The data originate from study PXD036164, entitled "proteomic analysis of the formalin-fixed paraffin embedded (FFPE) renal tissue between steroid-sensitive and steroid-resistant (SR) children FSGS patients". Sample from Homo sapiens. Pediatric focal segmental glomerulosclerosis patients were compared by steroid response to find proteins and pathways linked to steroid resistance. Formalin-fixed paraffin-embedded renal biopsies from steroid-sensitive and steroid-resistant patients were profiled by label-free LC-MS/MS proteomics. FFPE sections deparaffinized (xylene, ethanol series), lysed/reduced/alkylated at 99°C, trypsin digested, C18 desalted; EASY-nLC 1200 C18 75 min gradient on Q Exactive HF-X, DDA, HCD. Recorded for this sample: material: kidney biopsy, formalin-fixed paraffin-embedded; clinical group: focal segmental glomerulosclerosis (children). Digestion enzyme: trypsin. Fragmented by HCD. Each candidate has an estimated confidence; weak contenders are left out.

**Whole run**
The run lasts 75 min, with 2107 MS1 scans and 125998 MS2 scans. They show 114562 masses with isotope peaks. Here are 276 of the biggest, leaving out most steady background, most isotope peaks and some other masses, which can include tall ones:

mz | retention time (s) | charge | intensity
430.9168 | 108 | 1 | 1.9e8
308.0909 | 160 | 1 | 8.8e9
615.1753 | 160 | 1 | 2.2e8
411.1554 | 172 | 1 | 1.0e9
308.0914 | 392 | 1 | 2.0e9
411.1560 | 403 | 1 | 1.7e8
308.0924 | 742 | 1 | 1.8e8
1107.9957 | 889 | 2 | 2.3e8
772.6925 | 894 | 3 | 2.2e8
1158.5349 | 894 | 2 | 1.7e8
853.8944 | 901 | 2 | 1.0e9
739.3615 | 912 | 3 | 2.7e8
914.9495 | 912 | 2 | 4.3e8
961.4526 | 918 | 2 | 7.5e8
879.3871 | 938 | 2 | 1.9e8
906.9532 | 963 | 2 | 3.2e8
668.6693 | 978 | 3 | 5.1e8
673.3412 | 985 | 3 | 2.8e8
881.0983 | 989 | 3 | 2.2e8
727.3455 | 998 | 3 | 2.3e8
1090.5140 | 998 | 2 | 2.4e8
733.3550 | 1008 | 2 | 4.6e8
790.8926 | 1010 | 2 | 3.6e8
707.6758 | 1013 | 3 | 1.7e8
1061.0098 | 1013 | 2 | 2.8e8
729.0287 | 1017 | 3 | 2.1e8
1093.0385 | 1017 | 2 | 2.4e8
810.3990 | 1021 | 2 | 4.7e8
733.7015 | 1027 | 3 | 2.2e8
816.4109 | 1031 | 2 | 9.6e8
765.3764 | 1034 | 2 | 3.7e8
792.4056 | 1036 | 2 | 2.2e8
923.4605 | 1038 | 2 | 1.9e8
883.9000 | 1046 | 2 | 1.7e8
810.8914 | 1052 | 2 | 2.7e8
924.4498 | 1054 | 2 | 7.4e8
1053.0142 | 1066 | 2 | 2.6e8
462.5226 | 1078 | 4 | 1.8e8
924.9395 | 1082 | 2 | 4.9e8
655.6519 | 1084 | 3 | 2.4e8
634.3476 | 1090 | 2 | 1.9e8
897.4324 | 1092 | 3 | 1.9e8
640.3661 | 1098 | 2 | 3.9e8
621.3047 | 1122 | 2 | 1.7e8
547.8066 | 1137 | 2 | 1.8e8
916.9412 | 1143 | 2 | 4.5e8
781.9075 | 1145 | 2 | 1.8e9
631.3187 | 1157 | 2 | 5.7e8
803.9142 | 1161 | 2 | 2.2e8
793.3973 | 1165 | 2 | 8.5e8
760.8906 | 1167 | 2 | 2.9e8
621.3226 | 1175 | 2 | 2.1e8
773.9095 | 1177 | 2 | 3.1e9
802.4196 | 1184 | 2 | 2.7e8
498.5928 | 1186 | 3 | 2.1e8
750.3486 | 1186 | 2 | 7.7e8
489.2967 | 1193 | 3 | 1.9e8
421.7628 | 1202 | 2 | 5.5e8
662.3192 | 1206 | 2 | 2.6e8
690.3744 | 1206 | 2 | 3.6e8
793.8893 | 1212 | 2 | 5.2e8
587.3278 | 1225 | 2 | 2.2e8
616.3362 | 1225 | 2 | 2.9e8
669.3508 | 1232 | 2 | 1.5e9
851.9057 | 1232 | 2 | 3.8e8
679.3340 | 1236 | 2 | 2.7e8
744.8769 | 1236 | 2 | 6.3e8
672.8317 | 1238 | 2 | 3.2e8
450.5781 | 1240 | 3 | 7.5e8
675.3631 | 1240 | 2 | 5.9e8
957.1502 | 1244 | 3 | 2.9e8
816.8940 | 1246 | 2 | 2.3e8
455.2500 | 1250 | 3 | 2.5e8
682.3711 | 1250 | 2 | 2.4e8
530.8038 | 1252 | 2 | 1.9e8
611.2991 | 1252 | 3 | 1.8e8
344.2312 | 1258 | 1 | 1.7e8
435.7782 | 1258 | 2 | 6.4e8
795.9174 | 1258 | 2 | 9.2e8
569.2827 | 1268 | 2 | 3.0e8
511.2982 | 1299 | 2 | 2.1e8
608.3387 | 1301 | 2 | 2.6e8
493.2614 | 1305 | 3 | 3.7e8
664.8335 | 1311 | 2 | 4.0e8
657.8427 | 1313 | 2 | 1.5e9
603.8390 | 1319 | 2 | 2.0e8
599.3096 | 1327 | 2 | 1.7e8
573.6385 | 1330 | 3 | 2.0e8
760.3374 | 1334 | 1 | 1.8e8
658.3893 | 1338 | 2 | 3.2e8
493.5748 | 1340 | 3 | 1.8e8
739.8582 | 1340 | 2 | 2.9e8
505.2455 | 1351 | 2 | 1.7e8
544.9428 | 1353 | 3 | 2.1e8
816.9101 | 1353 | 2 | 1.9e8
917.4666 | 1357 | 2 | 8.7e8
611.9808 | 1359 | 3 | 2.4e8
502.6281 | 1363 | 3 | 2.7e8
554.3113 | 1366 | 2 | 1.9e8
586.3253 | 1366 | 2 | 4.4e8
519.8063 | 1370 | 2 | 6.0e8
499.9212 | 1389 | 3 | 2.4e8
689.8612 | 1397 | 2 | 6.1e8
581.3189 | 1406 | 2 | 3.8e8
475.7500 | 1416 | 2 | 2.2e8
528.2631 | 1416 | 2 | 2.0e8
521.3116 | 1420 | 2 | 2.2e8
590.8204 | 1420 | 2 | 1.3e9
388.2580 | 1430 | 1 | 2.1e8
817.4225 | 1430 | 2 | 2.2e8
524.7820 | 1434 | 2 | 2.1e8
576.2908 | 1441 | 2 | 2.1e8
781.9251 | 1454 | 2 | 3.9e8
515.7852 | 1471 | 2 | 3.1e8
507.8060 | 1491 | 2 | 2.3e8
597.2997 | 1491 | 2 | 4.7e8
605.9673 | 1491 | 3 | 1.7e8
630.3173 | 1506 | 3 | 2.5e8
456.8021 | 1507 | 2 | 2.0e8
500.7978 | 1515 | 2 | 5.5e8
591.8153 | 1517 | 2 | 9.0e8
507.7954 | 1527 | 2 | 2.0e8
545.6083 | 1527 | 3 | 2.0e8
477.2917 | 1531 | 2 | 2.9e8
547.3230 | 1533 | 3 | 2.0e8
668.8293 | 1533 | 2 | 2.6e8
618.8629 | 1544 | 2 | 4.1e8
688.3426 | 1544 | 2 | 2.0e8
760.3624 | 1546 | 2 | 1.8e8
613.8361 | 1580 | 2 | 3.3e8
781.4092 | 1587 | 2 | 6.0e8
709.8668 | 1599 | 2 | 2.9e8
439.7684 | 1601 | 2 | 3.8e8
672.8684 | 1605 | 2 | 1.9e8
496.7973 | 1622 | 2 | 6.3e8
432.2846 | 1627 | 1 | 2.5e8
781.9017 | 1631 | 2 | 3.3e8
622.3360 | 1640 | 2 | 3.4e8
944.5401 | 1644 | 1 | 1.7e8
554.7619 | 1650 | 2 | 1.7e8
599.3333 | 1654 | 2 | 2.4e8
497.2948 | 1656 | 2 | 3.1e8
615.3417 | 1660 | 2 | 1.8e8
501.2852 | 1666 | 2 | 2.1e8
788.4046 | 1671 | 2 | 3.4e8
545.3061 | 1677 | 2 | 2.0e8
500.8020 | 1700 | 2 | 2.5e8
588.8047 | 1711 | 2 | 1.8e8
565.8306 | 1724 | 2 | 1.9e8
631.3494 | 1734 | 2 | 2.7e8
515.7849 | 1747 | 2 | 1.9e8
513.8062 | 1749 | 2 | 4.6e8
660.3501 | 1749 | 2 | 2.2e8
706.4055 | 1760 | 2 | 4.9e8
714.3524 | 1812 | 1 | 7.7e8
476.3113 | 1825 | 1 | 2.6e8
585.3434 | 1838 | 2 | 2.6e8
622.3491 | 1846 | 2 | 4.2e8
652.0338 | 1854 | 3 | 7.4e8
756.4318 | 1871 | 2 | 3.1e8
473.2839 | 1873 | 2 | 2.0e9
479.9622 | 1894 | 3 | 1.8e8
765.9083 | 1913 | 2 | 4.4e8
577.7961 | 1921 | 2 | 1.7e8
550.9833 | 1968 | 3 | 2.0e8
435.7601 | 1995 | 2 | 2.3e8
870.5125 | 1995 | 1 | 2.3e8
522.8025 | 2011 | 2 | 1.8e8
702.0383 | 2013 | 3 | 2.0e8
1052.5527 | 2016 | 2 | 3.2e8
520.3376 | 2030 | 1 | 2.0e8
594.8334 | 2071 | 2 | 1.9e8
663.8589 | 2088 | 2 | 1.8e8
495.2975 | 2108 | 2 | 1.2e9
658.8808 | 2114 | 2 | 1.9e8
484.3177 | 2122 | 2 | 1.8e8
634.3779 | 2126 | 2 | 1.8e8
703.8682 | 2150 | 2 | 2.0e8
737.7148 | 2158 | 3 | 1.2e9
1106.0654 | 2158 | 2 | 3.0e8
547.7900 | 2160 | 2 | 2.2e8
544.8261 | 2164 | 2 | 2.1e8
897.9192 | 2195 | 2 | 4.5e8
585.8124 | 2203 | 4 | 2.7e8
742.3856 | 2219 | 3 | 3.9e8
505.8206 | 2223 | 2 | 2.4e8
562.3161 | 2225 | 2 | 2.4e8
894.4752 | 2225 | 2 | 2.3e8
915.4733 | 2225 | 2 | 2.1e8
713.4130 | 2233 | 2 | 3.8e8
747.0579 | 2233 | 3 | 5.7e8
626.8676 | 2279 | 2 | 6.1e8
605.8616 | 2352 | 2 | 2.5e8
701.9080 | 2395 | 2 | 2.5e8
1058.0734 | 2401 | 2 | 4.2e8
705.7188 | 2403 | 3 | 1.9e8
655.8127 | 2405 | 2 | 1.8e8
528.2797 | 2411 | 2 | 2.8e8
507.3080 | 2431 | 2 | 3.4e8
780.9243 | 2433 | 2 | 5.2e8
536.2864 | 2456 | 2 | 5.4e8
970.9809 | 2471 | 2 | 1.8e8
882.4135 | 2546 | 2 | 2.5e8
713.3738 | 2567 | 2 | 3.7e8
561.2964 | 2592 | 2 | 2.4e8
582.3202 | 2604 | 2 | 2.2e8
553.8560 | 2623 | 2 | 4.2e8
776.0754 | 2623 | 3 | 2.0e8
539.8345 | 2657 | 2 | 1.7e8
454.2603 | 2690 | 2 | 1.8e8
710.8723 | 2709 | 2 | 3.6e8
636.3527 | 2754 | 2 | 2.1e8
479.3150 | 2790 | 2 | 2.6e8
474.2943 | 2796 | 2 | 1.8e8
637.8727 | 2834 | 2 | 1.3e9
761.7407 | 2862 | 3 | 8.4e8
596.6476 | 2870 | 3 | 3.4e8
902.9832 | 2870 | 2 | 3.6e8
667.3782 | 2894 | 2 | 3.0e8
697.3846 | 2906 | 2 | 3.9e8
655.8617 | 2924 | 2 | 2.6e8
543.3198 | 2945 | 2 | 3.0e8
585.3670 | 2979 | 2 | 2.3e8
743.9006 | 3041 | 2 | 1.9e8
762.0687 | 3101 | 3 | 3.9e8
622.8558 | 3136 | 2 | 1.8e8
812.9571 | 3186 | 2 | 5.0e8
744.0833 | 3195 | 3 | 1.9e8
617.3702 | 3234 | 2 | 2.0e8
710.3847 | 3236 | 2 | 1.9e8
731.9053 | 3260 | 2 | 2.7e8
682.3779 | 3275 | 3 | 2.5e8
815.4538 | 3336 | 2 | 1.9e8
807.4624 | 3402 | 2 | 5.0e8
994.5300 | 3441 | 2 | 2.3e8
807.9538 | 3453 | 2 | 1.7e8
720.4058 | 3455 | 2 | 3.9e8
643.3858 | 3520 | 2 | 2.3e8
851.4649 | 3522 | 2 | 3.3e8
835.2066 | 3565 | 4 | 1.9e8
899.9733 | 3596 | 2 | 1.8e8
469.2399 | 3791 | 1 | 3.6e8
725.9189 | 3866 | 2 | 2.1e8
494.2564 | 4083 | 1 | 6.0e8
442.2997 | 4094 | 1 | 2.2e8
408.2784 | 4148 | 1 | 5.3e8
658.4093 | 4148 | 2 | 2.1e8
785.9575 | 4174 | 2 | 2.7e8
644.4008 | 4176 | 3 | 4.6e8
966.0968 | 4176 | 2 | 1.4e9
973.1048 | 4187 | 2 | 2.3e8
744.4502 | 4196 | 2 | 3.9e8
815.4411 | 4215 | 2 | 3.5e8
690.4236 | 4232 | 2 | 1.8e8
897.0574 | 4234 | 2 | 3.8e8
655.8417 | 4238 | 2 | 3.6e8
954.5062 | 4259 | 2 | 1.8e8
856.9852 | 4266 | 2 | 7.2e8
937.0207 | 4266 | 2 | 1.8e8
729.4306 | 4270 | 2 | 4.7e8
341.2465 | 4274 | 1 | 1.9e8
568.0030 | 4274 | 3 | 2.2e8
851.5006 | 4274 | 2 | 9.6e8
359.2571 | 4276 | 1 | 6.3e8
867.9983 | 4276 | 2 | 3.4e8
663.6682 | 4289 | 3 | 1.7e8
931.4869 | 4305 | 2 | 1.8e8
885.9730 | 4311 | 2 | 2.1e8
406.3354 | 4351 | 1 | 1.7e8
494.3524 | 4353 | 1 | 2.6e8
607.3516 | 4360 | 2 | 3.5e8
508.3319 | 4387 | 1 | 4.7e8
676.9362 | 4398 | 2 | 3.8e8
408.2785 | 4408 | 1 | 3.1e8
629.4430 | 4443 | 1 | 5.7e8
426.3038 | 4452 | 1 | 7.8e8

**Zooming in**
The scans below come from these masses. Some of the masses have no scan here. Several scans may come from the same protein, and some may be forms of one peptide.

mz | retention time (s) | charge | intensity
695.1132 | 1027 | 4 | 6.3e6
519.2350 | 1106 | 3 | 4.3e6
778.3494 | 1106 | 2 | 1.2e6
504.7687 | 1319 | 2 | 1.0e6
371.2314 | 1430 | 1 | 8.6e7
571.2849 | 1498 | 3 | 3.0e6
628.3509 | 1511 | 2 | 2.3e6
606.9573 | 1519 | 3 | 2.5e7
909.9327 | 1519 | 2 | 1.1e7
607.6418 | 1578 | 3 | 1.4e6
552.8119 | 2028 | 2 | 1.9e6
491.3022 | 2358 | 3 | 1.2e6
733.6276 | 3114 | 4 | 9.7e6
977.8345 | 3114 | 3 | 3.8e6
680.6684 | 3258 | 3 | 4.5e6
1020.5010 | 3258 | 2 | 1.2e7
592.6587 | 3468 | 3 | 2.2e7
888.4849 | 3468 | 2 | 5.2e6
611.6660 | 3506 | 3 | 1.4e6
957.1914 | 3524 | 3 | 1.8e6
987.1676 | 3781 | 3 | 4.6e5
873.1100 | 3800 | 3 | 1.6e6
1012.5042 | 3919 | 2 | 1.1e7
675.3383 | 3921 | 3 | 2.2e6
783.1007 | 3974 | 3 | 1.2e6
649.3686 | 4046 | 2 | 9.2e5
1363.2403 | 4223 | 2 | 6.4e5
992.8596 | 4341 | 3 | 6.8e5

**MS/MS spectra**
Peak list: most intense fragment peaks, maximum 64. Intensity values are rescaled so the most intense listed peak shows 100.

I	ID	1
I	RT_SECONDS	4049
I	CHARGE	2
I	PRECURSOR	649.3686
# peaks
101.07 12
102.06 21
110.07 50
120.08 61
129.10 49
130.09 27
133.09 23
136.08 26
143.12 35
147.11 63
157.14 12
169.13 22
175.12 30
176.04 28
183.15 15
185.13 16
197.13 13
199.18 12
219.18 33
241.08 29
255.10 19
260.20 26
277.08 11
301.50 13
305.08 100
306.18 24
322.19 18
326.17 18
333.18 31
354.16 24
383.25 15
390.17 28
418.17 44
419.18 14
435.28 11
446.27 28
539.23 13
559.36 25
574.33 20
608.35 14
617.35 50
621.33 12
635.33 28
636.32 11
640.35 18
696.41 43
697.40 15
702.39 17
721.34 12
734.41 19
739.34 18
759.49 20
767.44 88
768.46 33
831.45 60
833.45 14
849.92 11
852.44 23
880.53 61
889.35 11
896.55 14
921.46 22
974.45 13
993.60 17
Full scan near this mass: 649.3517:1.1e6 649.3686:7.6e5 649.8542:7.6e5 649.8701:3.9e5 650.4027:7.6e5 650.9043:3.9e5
Interpreted peaks: 102.06 [immonium E]; 110.07 [immonium H]; 120.08 [immonium F]; 129.10 [y1-H2O]; 130.09 [y1-NH3]; 147.11 [y1]; 255.10 [b2]; 260.20 [y2]; 539.23 [b4]; 640.35 [precursor-H2O++]; 721.34 [b6-H2O]; 739.34 [b6]; 759.49 [y7]; 852.44 [b7]; 896.55 [y8]; 921.46 [b8-H2O]
Best candidate: (fo)-EPFHSILSVLK (80%)

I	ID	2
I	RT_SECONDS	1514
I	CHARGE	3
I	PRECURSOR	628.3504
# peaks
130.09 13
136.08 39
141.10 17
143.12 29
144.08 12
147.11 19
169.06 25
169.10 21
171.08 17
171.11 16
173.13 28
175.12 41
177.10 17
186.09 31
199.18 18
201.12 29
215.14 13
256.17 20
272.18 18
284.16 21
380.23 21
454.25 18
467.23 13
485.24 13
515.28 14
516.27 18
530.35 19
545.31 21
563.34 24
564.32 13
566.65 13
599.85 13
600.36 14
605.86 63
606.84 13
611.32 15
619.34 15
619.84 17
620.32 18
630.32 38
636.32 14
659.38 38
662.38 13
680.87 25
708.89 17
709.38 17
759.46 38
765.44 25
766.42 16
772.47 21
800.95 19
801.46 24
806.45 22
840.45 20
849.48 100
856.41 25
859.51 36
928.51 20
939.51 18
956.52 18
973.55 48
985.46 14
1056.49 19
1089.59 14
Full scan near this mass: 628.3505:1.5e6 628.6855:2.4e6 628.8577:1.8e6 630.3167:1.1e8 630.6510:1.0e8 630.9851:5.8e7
Interpreted peaks: none
Best candidate: not identified

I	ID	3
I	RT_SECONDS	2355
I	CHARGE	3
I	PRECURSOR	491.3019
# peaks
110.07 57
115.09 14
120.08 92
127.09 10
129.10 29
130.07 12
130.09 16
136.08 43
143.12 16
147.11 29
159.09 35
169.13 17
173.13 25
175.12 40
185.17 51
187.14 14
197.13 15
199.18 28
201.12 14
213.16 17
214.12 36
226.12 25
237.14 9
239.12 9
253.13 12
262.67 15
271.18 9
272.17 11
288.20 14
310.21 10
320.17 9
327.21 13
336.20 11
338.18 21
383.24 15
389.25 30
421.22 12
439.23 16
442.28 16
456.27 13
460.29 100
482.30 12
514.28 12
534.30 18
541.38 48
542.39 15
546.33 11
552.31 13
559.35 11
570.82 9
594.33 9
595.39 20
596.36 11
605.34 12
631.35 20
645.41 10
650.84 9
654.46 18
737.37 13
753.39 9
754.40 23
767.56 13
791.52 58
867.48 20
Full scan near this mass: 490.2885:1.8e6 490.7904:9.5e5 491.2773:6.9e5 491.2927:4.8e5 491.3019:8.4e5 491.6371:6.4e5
Interpreted peaks: 110.07 [immonium H]; 129.10 [y1-H2O]; 130.09 [y1-NH3]; 147.11 [y1]; 159.09 [immonium W]; 185.17 [a2]; 213.16 [b2]; 383.24 [y3]; 456.27 [b4]; 460.29 [y8++]; 482.30 [y4]; 595.39 [y5]; 605.34 [b11-NH3++]; 791.52 [y7]
Best candidate: VLWGPQPVLVHVK (99%)

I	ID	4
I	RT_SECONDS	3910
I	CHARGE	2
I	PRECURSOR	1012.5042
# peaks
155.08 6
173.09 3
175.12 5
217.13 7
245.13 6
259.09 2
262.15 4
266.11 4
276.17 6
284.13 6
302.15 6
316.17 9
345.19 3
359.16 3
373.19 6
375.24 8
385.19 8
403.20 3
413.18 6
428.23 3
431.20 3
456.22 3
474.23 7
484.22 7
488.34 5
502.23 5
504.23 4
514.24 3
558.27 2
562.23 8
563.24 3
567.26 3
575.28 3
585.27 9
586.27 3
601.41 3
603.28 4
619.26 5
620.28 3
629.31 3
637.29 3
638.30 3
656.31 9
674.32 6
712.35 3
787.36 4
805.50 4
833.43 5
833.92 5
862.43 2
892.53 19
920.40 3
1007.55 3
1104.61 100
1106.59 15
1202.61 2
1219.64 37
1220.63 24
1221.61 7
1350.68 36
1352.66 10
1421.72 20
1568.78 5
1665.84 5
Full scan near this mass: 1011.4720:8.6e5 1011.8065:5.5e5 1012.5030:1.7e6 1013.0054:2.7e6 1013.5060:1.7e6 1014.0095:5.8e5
Interpreted peaks: 155.08 [b2-H2O]; 173.09 [b2]; 175.12 [y1]; 217.13 [internal-PF-CO]; 245.13 [internal-PF]; 276.17 [y2]; 284.13 [b3-H2O]; 302.15 [internal-GPF]; 316.17 [internal-PFA]; 359.16 [b4]; 373.19 [internal-GPFA]; 375.24 [y3]; 431.20 [internal-EGPF]; 456.22 [b5]; 562.23 [internal-PFAMD]; 585.27 [b6-H2O]; 601.41 [y5]; 603.28 [b6]; 656.31 [b7-H2O]; 674.32 [b7]; 787.36 [b8-H2O]; 805.50 [y7]; 833.43 [y15++]; 833.92 [y15++ iso1]; 892.53 [y8]; 920.40 [b9]; 1007.55 [y9]; 1104.61 [y10]; 1202.61 [y11-NH3]; 1219.64 [y11]; 1350.68 [y12]; 1421.72 [y13]; 1568.78 [y14]; 1665.84 [y15]
Best candidate: ATEGPFAMDPDSGFLLVTR (99%)

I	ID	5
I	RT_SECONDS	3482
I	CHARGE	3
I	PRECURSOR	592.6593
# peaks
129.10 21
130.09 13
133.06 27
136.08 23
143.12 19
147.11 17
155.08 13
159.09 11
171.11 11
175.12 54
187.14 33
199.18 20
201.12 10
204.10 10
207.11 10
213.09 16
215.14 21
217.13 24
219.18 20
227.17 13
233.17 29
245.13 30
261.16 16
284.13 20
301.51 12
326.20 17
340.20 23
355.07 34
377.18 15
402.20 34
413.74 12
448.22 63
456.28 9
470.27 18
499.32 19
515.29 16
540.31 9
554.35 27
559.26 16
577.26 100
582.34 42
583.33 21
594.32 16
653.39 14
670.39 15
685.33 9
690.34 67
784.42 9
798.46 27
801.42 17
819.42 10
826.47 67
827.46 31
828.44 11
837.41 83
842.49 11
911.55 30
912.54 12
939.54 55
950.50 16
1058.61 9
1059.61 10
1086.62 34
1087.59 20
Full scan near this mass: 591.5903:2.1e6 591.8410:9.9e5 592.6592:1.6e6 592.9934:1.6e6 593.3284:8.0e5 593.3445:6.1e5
Interpreted peaks: 143.12 [internal-GI-CO]; 155.08 [internal-PG]; 171.11 [internal-GI]; 175.12 [y1]; 217.13 [internal-PF-CO]; 233.17 [internal-FL-CO]; 245.13 [internal-PF]; 261.16 [internal-FL]; 340.20 [b7++]; 377.18 [y3]; 413.74 [b8++]; 448.22 [y4]; 470.27 [b9++]; 577.26 [y5]; 582.34 [b6]; 690.34 [y6]; 798.46 [a8]; 801.42 [b15++]; 826.47 [b8]; 837.41 [y7]; 911.55 [a9]; 939.54 [b9]; 950.50 [y8]; 1058.61 [a10]; 1059.61 [a10 iso1]; 1086.62 [b10]
Best candidate: GTRPGIPFLFLEASDR (99%)

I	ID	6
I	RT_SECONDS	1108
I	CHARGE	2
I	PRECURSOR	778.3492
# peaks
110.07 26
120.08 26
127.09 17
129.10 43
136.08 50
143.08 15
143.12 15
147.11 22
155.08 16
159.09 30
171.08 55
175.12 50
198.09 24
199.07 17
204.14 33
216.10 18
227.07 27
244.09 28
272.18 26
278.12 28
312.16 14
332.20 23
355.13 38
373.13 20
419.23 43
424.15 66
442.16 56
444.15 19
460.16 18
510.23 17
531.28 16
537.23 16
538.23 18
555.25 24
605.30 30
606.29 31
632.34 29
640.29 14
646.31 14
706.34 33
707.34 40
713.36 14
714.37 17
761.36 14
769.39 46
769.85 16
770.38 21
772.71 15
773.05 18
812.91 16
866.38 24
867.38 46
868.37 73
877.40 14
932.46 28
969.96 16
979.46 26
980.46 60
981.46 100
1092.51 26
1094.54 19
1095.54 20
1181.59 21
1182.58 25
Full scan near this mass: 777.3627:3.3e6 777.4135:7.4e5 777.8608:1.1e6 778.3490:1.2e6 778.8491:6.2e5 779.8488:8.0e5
Interpreted peaks: 110.07 [immonium H]; 136.08 [immonium Y]; 159.09 [immonium W]; 175.12 [y1]; 278.12 [b2]; 531.28 [y4]; 538.23 [y8-NH3++]; 632.34 [y5]; 769.39 [y6]; 932.46 [y7]; 1092.51 [y8]
Best candidate: YNWC(cam)YHTEVQR (99%)

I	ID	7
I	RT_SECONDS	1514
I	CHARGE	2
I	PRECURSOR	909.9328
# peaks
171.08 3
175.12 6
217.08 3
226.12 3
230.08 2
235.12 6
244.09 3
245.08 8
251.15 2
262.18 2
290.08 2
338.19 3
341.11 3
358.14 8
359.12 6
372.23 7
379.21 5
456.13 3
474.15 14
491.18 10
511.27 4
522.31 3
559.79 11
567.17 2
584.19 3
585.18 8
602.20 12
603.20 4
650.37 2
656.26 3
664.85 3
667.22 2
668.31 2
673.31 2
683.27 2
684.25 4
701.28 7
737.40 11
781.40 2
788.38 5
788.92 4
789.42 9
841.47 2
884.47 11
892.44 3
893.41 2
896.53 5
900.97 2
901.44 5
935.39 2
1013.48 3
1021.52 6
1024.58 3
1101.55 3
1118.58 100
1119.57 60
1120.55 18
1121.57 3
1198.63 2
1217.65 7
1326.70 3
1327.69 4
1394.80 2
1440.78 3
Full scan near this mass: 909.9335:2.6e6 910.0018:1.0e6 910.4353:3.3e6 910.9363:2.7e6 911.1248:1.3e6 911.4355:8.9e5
Interpreted peaks: 175.12 [y1]; 217.08 [a2]; 235.12 [internal-PH]; 244.09 [internal-EN]; 245.08 [b2]; 338.19 [y2]; 341.11 [b3-H2O]; 358.14 [internal-NDQ]; 359.12 [b3]; 456.13 [b4-H2O]; 474.15 [b4]; 511.27 [y8++]; 522.31 [y4]; 559.79 [y9++]; 584.19 [b5-H2O]; 585.18 [b5-NH3]; 602.20 [b5]; 650.37 [y5]; 664.85 [y11-NH3++]; 683.27 [b6-H2O]; 684.25 [b6-NH3]; 701.28 [b6]; 737.40 [y6]; 884.47 [y7]; 935.39 [b8]; 1021.52 [y8]; 1101.55 [y9-NH3]; 1118.58 [y9]; 1217.65 [y10]; 1327.69 [y11-H2O]
Best candidate: DENDQVPHFSQAIYR (99%)

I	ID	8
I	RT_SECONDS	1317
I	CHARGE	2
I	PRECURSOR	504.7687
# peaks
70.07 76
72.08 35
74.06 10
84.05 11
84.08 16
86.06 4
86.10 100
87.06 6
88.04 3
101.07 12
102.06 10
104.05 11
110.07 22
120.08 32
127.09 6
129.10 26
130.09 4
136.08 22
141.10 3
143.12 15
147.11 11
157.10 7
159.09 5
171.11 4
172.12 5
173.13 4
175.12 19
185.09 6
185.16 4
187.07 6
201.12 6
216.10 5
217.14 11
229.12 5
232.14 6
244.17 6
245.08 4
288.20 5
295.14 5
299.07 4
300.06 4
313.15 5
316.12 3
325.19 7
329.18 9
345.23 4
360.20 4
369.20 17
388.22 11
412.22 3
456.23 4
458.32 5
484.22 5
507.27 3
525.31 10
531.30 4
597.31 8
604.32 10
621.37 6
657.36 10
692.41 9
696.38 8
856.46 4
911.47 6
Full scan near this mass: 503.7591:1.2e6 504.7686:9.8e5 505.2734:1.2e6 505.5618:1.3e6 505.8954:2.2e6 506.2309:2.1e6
Interpreted peaks: 70.07 [immonium P]; 72.08 [immonium V]; 84.05 [immonium Q-NH3]; 86.10 [immonium L/I]; 88.04 [immonium D]; 101.07 [immonium Q]; 110.07 [immonium H]; 157.10 [a2]; 175.12 [y1]; 185.09 [b2]; 201.12 [internal-ID-CO]; 216.10 [internal-SQ]; 229.12 [internal-ID]; 232.14 [y2]; 295.14 [b3-H2O]; 313.15 [b3]; 369.20 [y3]; 412.22 [b4]; 484.22 [y4]; 525.31 [b5]; 597.31 [y5]; 696.38 [y6]; 911.47 [y8]
Best candidate: PSQVIDHGR (99%)

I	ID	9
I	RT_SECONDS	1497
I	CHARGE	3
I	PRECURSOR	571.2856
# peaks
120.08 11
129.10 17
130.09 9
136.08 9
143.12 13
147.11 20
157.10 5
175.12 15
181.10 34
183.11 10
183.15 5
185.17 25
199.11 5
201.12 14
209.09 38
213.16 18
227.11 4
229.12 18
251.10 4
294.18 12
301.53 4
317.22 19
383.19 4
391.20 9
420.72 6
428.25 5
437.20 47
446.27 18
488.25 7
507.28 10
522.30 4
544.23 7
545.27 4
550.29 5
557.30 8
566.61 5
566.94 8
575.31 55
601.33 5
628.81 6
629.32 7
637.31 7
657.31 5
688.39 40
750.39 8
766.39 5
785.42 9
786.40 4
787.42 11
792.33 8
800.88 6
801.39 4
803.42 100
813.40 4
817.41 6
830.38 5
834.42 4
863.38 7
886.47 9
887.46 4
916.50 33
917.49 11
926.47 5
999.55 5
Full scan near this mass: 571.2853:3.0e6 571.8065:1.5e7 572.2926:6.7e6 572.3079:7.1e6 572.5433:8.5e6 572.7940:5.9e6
Interpreted peaks: 175.12 [y1]; 637.31 [b6]; 750.39 [b7]; 792.33 [y6]; 863.38 [y7]
Best candidate: IHM(ox)PAALVANLC(cam)DDR (90%)
Likely also present: EPIDIEEGIK/2 at m/z 571.81, with 147.11 [y1]; 317.22 [y3]; 575.31 [y5]; 688.39 [y6]; 803.42 [y7]; 916.50 [y8]

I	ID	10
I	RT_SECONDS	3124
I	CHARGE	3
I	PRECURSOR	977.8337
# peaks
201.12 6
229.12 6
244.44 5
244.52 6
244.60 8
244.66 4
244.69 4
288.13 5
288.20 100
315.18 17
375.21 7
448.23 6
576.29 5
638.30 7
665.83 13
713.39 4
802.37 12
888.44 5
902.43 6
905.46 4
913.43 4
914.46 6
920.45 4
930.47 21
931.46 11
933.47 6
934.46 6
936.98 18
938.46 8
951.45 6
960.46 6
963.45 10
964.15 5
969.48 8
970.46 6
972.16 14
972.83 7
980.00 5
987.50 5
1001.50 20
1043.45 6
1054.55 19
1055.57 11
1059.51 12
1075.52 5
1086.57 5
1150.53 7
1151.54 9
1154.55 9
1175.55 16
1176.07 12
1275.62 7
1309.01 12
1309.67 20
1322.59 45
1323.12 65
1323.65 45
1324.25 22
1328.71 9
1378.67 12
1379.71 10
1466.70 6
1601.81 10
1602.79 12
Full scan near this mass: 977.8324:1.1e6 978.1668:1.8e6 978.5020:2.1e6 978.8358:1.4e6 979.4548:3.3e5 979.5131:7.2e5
Interpreted peaks: 288.20 [y2]; 315.18 [b3]; 665.83 [y12++]; 802.37 [y15++]; 913.43 [y9-NH3]; 930.47 [y9]; 936.98 [b17++]; 972.16 [precursor-NH3+++]; 1001.50 [b18++]; 1059.51 [y10]; 1175.55 [y21++]; 1328.71 [b12]; 1378.67 [y25-NH3++]; 1601.81 [b15]
Best candidate: GTRPGIPFLFLEASDRDEPGTANSDLR (90%)

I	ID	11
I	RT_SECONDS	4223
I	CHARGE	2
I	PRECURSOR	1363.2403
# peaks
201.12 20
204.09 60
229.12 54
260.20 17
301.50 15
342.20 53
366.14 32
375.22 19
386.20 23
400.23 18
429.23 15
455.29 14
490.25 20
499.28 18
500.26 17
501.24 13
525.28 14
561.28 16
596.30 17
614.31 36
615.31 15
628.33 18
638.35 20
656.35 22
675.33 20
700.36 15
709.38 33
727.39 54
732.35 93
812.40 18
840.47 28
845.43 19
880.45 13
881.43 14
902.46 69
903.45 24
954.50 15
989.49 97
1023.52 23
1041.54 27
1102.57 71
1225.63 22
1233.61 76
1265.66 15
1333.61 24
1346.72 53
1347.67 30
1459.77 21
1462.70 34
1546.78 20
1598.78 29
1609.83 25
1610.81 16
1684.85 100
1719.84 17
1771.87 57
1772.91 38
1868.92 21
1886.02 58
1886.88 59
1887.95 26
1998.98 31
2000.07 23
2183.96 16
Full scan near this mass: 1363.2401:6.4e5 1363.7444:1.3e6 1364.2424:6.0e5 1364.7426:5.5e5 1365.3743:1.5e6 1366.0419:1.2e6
Interpreted peaks: 201.12 [a2]; 229.12 [b2]; 260.20 [y2]; 342.20 [b3]; 375.22 [y3]; 386.20 [internal-AINS]; 455.29 [b4]; 490.25 [y4]; 561.28 [y5]; 638.35 [b7-H2O]; 656.35 [b7]; 675.33 [y6]; 709.38 [b8-H2O]; 727.39 [b8]; 732.35 [y7]; 840.47 [b9]; 845.43 [y8]; 902.46 [y9]; 989.49 [y10]; 1102.57 [y11]; 1233.61 [y12]; 1346.72 [y13]; 1459.77 [y14]; 1868.92 [y18-NH3]
Best candidate: EVILSGGAINSPQLLMLSGIGNADDLK (99%)

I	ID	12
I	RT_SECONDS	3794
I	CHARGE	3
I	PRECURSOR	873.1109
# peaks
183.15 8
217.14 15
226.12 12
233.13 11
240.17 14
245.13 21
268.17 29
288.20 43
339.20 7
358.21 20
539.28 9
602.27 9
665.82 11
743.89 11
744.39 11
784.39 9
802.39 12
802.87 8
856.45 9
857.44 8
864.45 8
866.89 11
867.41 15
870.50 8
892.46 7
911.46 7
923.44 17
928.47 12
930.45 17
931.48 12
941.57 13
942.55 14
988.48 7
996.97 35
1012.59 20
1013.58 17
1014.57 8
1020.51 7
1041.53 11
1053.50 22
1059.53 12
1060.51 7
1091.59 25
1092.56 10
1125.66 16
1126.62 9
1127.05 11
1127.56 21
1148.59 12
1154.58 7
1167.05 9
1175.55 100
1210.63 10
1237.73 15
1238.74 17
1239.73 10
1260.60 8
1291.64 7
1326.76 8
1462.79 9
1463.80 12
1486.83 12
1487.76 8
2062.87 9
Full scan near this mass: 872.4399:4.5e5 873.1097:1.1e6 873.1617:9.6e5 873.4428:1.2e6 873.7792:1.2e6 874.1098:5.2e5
Relative to scan 10, this peptide measures about 314.17 Da lighter. Recurring here: that scan's y2, y9, y12++ and y21++.
Interpreted peaks: 240.17 [a3]; 268.17 [b3]; 288.20 [y2]; 358.21 [internal-IPF]; 665.82 [y12++]; 866.89 [y16++]; 867.41 [precursor-NH3+++]; 923.44 [y17++]; 930.45 [y9]; 996.97 [y18++]; 1014.57 [b9]; 1053.50 [y19++]; 1127.05 [y20++]; 1167.05 [y21-NH3++]; 1175.55 [y21++]; 1260.60 [y23++]
Best candidate: PGIPFLFLEASDRDEPGTANSDLR (90%)

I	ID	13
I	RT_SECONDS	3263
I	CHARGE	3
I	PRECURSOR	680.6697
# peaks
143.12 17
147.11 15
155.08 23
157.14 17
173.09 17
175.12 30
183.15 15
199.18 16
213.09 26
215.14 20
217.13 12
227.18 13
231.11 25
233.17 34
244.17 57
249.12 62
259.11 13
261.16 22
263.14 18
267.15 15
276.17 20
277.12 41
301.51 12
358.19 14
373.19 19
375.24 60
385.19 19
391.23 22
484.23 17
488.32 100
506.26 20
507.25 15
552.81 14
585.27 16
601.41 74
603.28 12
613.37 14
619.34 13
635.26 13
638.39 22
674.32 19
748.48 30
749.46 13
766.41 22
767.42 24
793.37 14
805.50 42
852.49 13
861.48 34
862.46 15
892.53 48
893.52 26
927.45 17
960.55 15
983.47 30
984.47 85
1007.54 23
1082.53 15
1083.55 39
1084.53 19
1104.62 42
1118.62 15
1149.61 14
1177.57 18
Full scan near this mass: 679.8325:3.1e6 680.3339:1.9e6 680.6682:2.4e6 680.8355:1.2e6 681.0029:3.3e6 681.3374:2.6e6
Against scan 4, the neutral mass is about 15.99 Da heavier. Recurring here: scan 4's y1, y2, y3, y5, y7, y8, y9 and y10.
Interpreted peaks: 155.08 [b2-H2O]; 173.09 [b2]; 175.12 [y1]; 276.17 [y2]; 373.19 [internal-GPFA]; 375.24 [y3]; 488.32 [y4]; 552.81 [y10++]; 585.27 [b6-H2O]; 601.41 [y5]; 603.28 [b6]; 674.32 [b7]; 748.48 [y6]; 805.50 [y7]; 892.53 [y8]; 1007.54 [y9]; 1104.62 [y10]
Best candidate: ATEGPFAM(ox)DPDSGFLLVTR (99%)

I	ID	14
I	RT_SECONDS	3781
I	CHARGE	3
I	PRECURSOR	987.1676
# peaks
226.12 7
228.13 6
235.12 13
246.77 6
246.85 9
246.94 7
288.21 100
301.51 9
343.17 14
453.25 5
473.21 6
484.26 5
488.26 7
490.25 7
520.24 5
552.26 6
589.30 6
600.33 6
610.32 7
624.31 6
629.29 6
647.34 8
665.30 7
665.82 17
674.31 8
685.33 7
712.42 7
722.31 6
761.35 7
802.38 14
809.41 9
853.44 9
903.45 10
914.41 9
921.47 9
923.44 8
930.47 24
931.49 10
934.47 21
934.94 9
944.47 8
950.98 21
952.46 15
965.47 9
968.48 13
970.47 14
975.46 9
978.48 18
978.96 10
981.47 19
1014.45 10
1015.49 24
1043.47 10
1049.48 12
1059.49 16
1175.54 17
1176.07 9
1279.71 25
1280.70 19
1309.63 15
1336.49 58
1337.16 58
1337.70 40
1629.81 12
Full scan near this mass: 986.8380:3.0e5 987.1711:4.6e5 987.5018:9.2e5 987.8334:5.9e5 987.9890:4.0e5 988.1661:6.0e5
Interpreted peaks: 288.21 [y2]; 343.17 [b3]; 484.26 [b9++]; 490.25 [y4]; 610.32 [b6]; 665.82 [y12++]; 802.38 [y15++]; 914.41 [y17-H2O++]; 923.44 [y17++]; 930.47 [y9]; 950.98 [b17++]; 981.47 [precursor-NH3+++]; 1015.49 [b18++]; 1059.49 [y10]; 1175.54 [y21++]; 1629.81 [b15]
Best candidate: (fo)-GTRPGIPFLFLEASDRDEPGTANSDLR (35%)

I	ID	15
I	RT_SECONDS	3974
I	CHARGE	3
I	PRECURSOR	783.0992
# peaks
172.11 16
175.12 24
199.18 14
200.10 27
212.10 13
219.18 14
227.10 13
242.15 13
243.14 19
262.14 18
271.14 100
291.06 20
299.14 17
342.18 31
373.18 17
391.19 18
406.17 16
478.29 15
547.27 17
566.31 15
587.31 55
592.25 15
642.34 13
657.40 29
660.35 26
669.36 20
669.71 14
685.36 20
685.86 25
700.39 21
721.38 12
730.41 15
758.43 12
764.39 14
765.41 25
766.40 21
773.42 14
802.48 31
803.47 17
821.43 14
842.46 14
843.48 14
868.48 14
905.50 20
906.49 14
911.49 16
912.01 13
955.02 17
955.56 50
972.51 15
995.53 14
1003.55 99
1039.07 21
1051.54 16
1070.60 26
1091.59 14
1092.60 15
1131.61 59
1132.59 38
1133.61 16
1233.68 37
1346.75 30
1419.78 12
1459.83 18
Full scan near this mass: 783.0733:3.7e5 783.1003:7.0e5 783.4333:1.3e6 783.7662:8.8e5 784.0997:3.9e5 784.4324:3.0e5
Interpreted peaks: 243.14 [a3]; 262.14 [y2]; 271.14 [b3]; 342.18 [b4]; 478.29 [y8++]; 587.31 [y5]; 700.39 [y6]; 730.41 [y12++]; 911.49 [y15++]; 955.02 [y16++]; 1003.55 [y17++]; 1039.07 [y18++]; 1070.60 [y9]; 1233.68 [y10]; 1346.75 [y11]; 1459.83 [y12]
Best candidate: AAQAPSSFQLLYDLK(me)LPVEDK (75%) or AAQAPSSFQLLYD(me)LKLPVEDK (10%)
The site of the modification is ambiguous.

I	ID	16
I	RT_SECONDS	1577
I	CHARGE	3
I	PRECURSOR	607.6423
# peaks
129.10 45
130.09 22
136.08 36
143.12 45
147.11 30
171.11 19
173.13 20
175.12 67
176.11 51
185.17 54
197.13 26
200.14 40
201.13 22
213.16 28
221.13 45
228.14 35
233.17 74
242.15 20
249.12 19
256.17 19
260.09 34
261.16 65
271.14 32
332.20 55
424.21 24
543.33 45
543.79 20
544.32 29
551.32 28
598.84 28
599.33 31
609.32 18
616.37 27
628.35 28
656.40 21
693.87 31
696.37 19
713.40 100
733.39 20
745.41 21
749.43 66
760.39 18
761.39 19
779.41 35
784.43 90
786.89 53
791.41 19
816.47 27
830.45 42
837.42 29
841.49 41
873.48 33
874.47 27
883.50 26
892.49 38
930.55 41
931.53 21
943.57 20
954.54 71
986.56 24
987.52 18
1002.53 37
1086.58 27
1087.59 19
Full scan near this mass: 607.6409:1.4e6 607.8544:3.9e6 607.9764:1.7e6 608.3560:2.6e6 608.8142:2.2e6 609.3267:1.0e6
Interpreted peaks: 175.12 [y1]; 221.13 [a2]; 249.12 [b2]; 543.79 [y9++]; 693.87 [y13++]; 779.41 [y7]; 786.89 [y15++]; 837.42 [y16++]; 892.49 [y8]; 1086.58 [y9]
Best candidate: FTGEGATAH(cam)LETGGFIR (40%)

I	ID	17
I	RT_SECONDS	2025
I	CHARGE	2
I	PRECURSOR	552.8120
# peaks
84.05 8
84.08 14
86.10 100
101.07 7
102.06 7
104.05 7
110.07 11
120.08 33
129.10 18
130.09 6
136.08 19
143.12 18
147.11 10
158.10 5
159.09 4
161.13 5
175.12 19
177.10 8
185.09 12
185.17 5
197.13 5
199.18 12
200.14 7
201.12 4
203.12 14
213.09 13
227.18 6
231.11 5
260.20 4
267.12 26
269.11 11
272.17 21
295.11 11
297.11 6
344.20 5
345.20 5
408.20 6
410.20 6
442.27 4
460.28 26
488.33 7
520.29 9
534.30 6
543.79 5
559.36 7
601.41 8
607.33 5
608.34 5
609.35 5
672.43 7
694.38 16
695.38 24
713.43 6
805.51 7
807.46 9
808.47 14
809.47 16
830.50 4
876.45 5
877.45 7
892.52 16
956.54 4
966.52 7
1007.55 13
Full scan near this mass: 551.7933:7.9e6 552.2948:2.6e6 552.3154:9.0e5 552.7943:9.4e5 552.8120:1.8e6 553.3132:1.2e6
Relative to scan 4, this peptide measures about 919.38 Da lighter. Recurring here: that scan's y1, y5, y7, y8 and y9.
Interpreted peaks: 86.10 [immonium L/I]; 120.08 [immonium F]; 158.10 [y1-NH3]; 175.12 [y1]; 185.09 [a2]; 213.09 [b2]; 488.33 [y4]; 543.79 [precursor-H2O++]; 601.41 [y5]; 805.51 [y7]; 892.52 [y8]; 1007.55 [y9]
Best candidate: PDSGFLLVTR (85%)

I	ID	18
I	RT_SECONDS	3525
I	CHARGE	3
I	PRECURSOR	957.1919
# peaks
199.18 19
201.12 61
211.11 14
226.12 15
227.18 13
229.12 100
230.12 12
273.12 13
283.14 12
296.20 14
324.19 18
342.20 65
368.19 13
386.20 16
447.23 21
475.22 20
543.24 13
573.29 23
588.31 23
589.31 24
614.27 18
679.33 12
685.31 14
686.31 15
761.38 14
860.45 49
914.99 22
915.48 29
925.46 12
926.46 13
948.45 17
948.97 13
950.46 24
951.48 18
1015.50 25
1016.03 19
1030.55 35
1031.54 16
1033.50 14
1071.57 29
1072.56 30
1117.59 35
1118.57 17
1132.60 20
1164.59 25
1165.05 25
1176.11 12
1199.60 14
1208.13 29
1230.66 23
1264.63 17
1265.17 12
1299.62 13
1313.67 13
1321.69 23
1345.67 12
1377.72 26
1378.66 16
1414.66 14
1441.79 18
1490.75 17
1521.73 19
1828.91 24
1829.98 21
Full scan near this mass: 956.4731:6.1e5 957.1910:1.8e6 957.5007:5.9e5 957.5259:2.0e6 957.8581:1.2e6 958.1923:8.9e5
Compared with scan 11, the neutral mass is about 144.09 Da heavier. Shared peaks include scan 11's b2 and b3. Moved by the same mass: that scan's y12 to 1377.72 (y13 here).
Interpreted peaks: 201.12 [a2]; 211.11 [b2-H2O]; 229.12 [b2]; 230.12 [b2 iso1]; 273.12 [internal-SGGA]; 324.19 [b3-H2O]; 342.20 [b3]; 386.20 [internal-AINS]; 860.45 [y8]; 914.99 [y17++]; 1030.55 [y10]; 1117.59 [y11]; 1164.59 [y23++]; 1199.60 [y24-NH3++]; 1208.13 [y24++]; 1230.66 [y12]; 1377.72 [y13]
Best candidate: EVILSGGAINSPQLLM(ox)LSGIGNADDLKK (90%)

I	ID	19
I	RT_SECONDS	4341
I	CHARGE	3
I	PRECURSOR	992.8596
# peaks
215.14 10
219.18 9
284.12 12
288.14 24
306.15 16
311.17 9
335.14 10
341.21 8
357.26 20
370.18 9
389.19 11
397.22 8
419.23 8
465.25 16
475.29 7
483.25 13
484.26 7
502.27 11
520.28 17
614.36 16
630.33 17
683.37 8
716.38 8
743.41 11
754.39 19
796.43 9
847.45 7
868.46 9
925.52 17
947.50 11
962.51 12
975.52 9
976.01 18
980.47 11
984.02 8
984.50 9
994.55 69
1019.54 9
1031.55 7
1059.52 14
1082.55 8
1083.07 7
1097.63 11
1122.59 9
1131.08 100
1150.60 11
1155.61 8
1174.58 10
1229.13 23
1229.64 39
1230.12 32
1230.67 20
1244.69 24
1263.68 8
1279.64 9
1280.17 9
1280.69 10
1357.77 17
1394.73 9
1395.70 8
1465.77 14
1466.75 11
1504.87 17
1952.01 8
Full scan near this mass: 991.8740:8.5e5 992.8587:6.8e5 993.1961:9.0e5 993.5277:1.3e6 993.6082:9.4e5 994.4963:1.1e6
Interpreted peaks: 288.14 [b3-H2O]; 306.15 [b3]; 311.17 [internal-VPGG]; 419.23 [b4]; 465.25 [internal-PGGVGP]; 475.29 [y4]; 502.27 [b5-H2O]; 520.28 [b5]; 947.50 [y17++]; 976.01 [y18++]; 1019.54 [y9]; 1082.55 [y21++]; 1122.59 [y22-NH3++]; 1131.08 [y22++]; 1150.60 [y10]; 1229.13 [y24++]; 1263.68 [y11]; 1279.64 [y25++]; 1394.73 [y12]; 1465.77 [y13]
Best candidate: ASFITPVPGGVGPMTVAMLMQSTVESAK(me)R (35%)

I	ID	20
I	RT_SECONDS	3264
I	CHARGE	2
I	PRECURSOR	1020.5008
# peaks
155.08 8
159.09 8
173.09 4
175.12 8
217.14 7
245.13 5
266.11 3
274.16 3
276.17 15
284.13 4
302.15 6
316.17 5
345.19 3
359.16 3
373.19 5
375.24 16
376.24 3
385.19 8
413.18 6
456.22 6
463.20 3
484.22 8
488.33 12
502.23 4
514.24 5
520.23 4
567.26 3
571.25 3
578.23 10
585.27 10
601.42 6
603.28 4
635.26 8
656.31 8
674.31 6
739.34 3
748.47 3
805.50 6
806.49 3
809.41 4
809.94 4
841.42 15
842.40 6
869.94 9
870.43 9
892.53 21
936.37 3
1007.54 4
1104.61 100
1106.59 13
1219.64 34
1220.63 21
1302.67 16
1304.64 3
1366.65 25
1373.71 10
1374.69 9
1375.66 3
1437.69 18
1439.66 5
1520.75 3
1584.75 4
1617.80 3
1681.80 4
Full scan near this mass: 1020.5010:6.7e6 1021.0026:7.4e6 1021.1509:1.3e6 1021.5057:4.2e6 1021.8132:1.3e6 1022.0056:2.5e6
The same neutral mass as scan 13, at another charge and at about the same time. Shared peaks include that scan's y2, y3, y4, y6, y7, y8, y9 and y10.
Interpreted peaks: 155.08 [b2-H2O]; 173.09 [b2]; 175.12 [y1]; 217.14 [internal-PF-CO]; 245.13 [internal-PF]; 276.17 [y2]; 284.13 [b3-H2O]; 302.15 [internal-GPF]; 316.17 [internal-PFA]; 359.16 [b4]; 373.19 [internal-GPFA]; 375.24 [y3]; 463.20 [internal-PFAM(ox)]; 488.33 [y4]; 578.23 [internal-PFAM(ox)D]; 585.27 [b6-H2O]; 603.28 [b6]; 656.31 [b7-H2O]; 674.31 [b7]; 748.47 [y6]; 805.50 [y7]; 841.42 [y15++]; 869.94 [y16++]; 892.53 [y8]; 936.37 [b9]; 1007.54 [y9]; 1104.61 [y10]; 1219.64 [y11]; 1302.67 [y12-CH4SO]; 1366.65 [y12]; 1373.71 [y13-CH4SO]; 1437.69 [y13]; 1584.75 [y14]; 1681.80 [y15]
Best candidate: ATEGPFAM(ox)DPDSGFLLVTR (99%)

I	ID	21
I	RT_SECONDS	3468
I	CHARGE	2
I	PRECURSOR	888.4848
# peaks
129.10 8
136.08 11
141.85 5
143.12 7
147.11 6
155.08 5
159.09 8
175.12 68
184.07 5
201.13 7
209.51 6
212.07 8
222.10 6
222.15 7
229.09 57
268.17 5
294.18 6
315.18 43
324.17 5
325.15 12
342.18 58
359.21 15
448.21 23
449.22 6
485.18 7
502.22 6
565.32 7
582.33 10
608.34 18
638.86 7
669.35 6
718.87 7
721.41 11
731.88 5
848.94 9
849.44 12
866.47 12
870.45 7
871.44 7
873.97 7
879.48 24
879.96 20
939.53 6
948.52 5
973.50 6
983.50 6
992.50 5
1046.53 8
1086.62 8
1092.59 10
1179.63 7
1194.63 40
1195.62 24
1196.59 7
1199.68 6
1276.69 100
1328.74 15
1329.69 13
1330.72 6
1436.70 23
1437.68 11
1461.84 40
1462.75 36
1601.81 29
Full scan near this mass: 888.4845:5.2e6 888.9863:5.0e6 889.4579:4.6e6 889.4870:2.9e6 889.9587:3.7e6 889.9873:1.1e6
The same neutral mass as scan 5, at another charge and at about the same time. The peaks in common include scan 5's b6, b9, b10, y1 and y4.
Interpreted peaks: 175.12 [y1]; 268.17 [internal-PGI]; 315.18 [b3]; 448.21 [y4]; 565.32 [b6-NH3]; 582.33 [b6]; 879.48 [precursor-H2O++]; 879.96 [precursor-NH3++]; 939.53 [b9]; 1086.62 [b10]; 1194.63 [y10]; 1199.68 [b11]; 1328.74 [b12]; 1601.81 [b15]
Best candidate: GTRPGIPFLFLEASDR (90%)

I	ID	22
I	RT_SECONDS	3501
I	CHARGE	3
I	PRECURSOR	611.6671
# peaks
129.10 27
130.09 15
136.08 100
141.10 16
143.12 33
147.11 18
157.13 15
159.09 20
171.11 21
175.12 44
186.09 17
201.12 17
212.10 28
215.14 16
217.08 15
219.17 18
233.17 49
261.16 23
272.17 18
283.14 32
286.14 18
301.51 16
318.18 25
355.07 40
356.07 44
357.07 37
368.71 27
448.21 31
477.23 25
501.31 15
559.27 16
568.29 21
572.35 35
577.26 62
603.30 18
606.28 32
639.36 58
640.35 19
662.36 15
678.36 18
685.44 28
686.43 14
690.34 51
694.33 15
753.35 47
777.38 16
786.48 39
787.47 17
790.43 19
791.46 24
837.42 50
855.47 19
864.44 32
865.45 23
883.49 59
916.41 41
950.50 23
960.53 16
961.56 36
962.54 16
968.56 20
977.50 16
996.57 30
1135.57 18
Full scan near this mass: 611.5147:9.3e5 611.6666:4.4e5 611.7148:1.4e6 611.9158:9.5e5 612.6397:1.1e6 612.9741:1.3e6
Compared with scan 5, this peptide measures about 57.02 Da heavier. Shared peaks include that scan's y1, y4, y5, y6, y7 and y8. Moved by the same mass, divided by the ion's charge: that scan's b6 to 639.36, b7++ to 368.71, b8 to 883.49, b9 to 996.57.
Interpreted peaks: 175.12 [y1]; 368.71 [b7++]; 448.21 [y4]; 577.26 [y5]; 639.36 [b6]; 690.34 [y6]; 837.42 [y7]; 883.49 [b8]; 950.50 [y8]; 996.57 [b9]
Best candidate: (cam)-GTRPGIPFLFLEASDR (55%)

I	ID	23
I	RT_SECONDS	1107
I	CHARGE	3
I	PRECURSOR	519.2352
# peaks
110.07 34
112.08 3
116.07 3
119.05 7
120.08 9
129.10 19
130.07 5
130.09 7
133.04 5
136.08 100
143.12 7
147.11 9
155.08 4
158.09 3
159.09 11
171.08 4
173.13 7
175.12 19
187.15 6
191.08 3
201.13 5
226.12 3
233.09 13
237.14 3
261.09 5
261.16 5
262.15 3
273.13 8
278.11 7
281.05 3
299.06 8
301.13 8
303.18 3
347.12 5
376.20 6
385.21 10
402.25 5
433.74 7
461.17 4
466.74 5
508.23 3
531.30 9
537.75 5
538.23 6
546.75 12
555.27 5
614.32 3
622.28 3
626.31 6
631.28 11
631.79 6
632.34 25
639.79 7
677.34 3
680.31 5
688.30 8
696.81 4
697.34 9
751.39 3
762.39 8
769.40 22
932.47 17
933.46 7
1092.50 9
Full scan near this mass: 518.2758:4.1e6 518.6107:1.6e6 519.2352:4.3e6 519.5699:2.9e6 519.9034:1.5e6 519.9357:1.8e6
Same neutral mass as scan 6, at another charge and at about the same time. The peaks in common include scan 6's b2, y1, y4, y5, y6, y7 and y8.
Interpreted peaks: 110.07 [immonium H]; 133.04 [immonium C(cam)]; 136.08 [immonium Y]; 158.09 [y1-NH3]; 159.09 [immonium W]; 175.12 [y1]; 261.09 [b2-NH3]; 273.13 [internal-NW-CO]; 278.11 [b2]; 301.13 [internal-NW]; 303.18 [y2]; 347.12 [internal-WC(cam)]; 376.20 [y6-H2O++]; 385.21 [y6++]; 402.25 [y3]; 461.17 [internal-NWC(cam)]; 466.74 [y7++]; 531.30 [y4]; 537.75 [y8-H2O++]; 538.23 [y8-NH3++]; 546.75 [y8++]; 614.32 [y5-H2O]; 631.28 [y9-NH3++]; 632.34 [y5]; 639.79 [y9++]; 688.30 [y10-NH3++]; 696.81 [y10++]; 751.39 [y6-H2O]; 769.40 [y6]; 932.47 [y7]; 1092.50 [y8]
Best candidate: YNWC(cam)YHTEVQR (99%)

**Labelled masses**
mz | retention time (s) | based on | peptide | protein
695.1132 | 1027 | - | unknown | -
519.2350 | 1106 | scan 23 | YNWC(cam)YHTEVQR | CHDH
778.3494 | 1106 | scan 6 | YNWC(cam)YHTEVQR | CHDH
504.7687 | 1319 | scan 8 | PSQVIDHGR | CHDH
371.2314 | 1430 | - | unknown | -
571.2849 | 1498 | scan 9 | IHM(ox)PAALVANLC(cam)DDR | CHDH
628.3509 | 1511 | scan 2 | unknown | -
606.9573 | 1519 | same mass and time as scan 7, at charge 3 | DENDQVPHFSQAIYR | CDH16
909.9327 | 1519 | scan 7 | DENDQVPHFSQAIYR | CDH16
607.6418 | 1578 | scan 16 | FTGEGATAH(cam)LETGGFIR (only a guess) | CHDH, if the peptide is right
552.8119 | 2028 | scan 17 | PDSGFLLVTR | CDH16
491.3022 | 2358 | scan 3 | VLWGPQPVLVHVK | CDH16
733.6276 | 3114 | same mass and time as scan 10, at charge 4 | GTRPGIPFLFLEASDRDEPGTANSDLR | CDH16
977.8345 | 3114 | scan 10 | GTRPGIPFLFLEASDRDEPGTANSDLR | CDH16
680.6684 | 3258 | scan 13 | ATEGPFAM(ox)DPDSGFLLVTR | CDH16
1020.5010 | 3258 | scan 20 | ATEGPFAM(ox)DPDSGFLLVTR | CDH16
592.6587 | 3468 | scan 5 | GTRPGIPFLFLEASDR | CDH16
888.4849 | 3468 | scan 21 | GTRPGIPFLFLEASDR | CDH16
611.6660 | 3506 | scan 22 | (cam)-GTRPGIPFLFLEASDR (uncertain) | CDH16, if the peptide is right
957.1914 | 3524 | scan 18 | EVILSGGAINSPQLLM(ox)LSGIGNADDLKK | CHDH
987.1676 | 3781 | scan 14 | (fo)-GTRPGIPFLFLEASDRDEPGTANSDLR (only a guess) | CDH16, if the peptide is right
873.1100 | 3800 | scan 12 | PGIPFLFLEASDRDEPGTANSDLR | CDH16
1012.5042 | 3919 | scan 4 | ATEGPFAMDPDSGFLLVTR | CDH16
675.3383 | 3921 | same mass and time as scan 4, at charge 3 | ATEGPFAMDPDSGFLLVTR | CDH16
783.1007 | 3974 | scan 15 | AAQAPSSFQLLYDLK(me)LPVEDK (site uncertain) | MTHFD1
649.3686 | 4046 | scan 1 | (fo)-EPFHSILSVLK (uncertain) | NAXE, if the peptide is right
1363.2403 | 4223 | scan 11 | EVILSGGAINSPQLLMLSGIGNADDLK | CHDH
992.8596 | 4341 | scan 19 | ASFITPVPGGVGPMTVAMLMQSTVESAK(me)R (only a guess) | MTHFD1, if the peptide is right

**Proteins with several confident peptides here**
- Scans 3, 4, 5, 7, 10, 12, 13, 17, 20 and 21: 7 peptides of Cadherin-16 (CDH16, O75309). These scans cover residues 64-82, 105-132 and 138-164 of its 829 residues. Scans 14 and 22 may belong here too.
- Scans 6, 8, 9, 11, 18 and 23: 5 peptides of Choline dehydrogenase, mitochondrial (CHDH, Q8NE62). These scans cover residues 88-113, 291-318 and 404-412 of its 594 residues. Scan 16 may belong here too.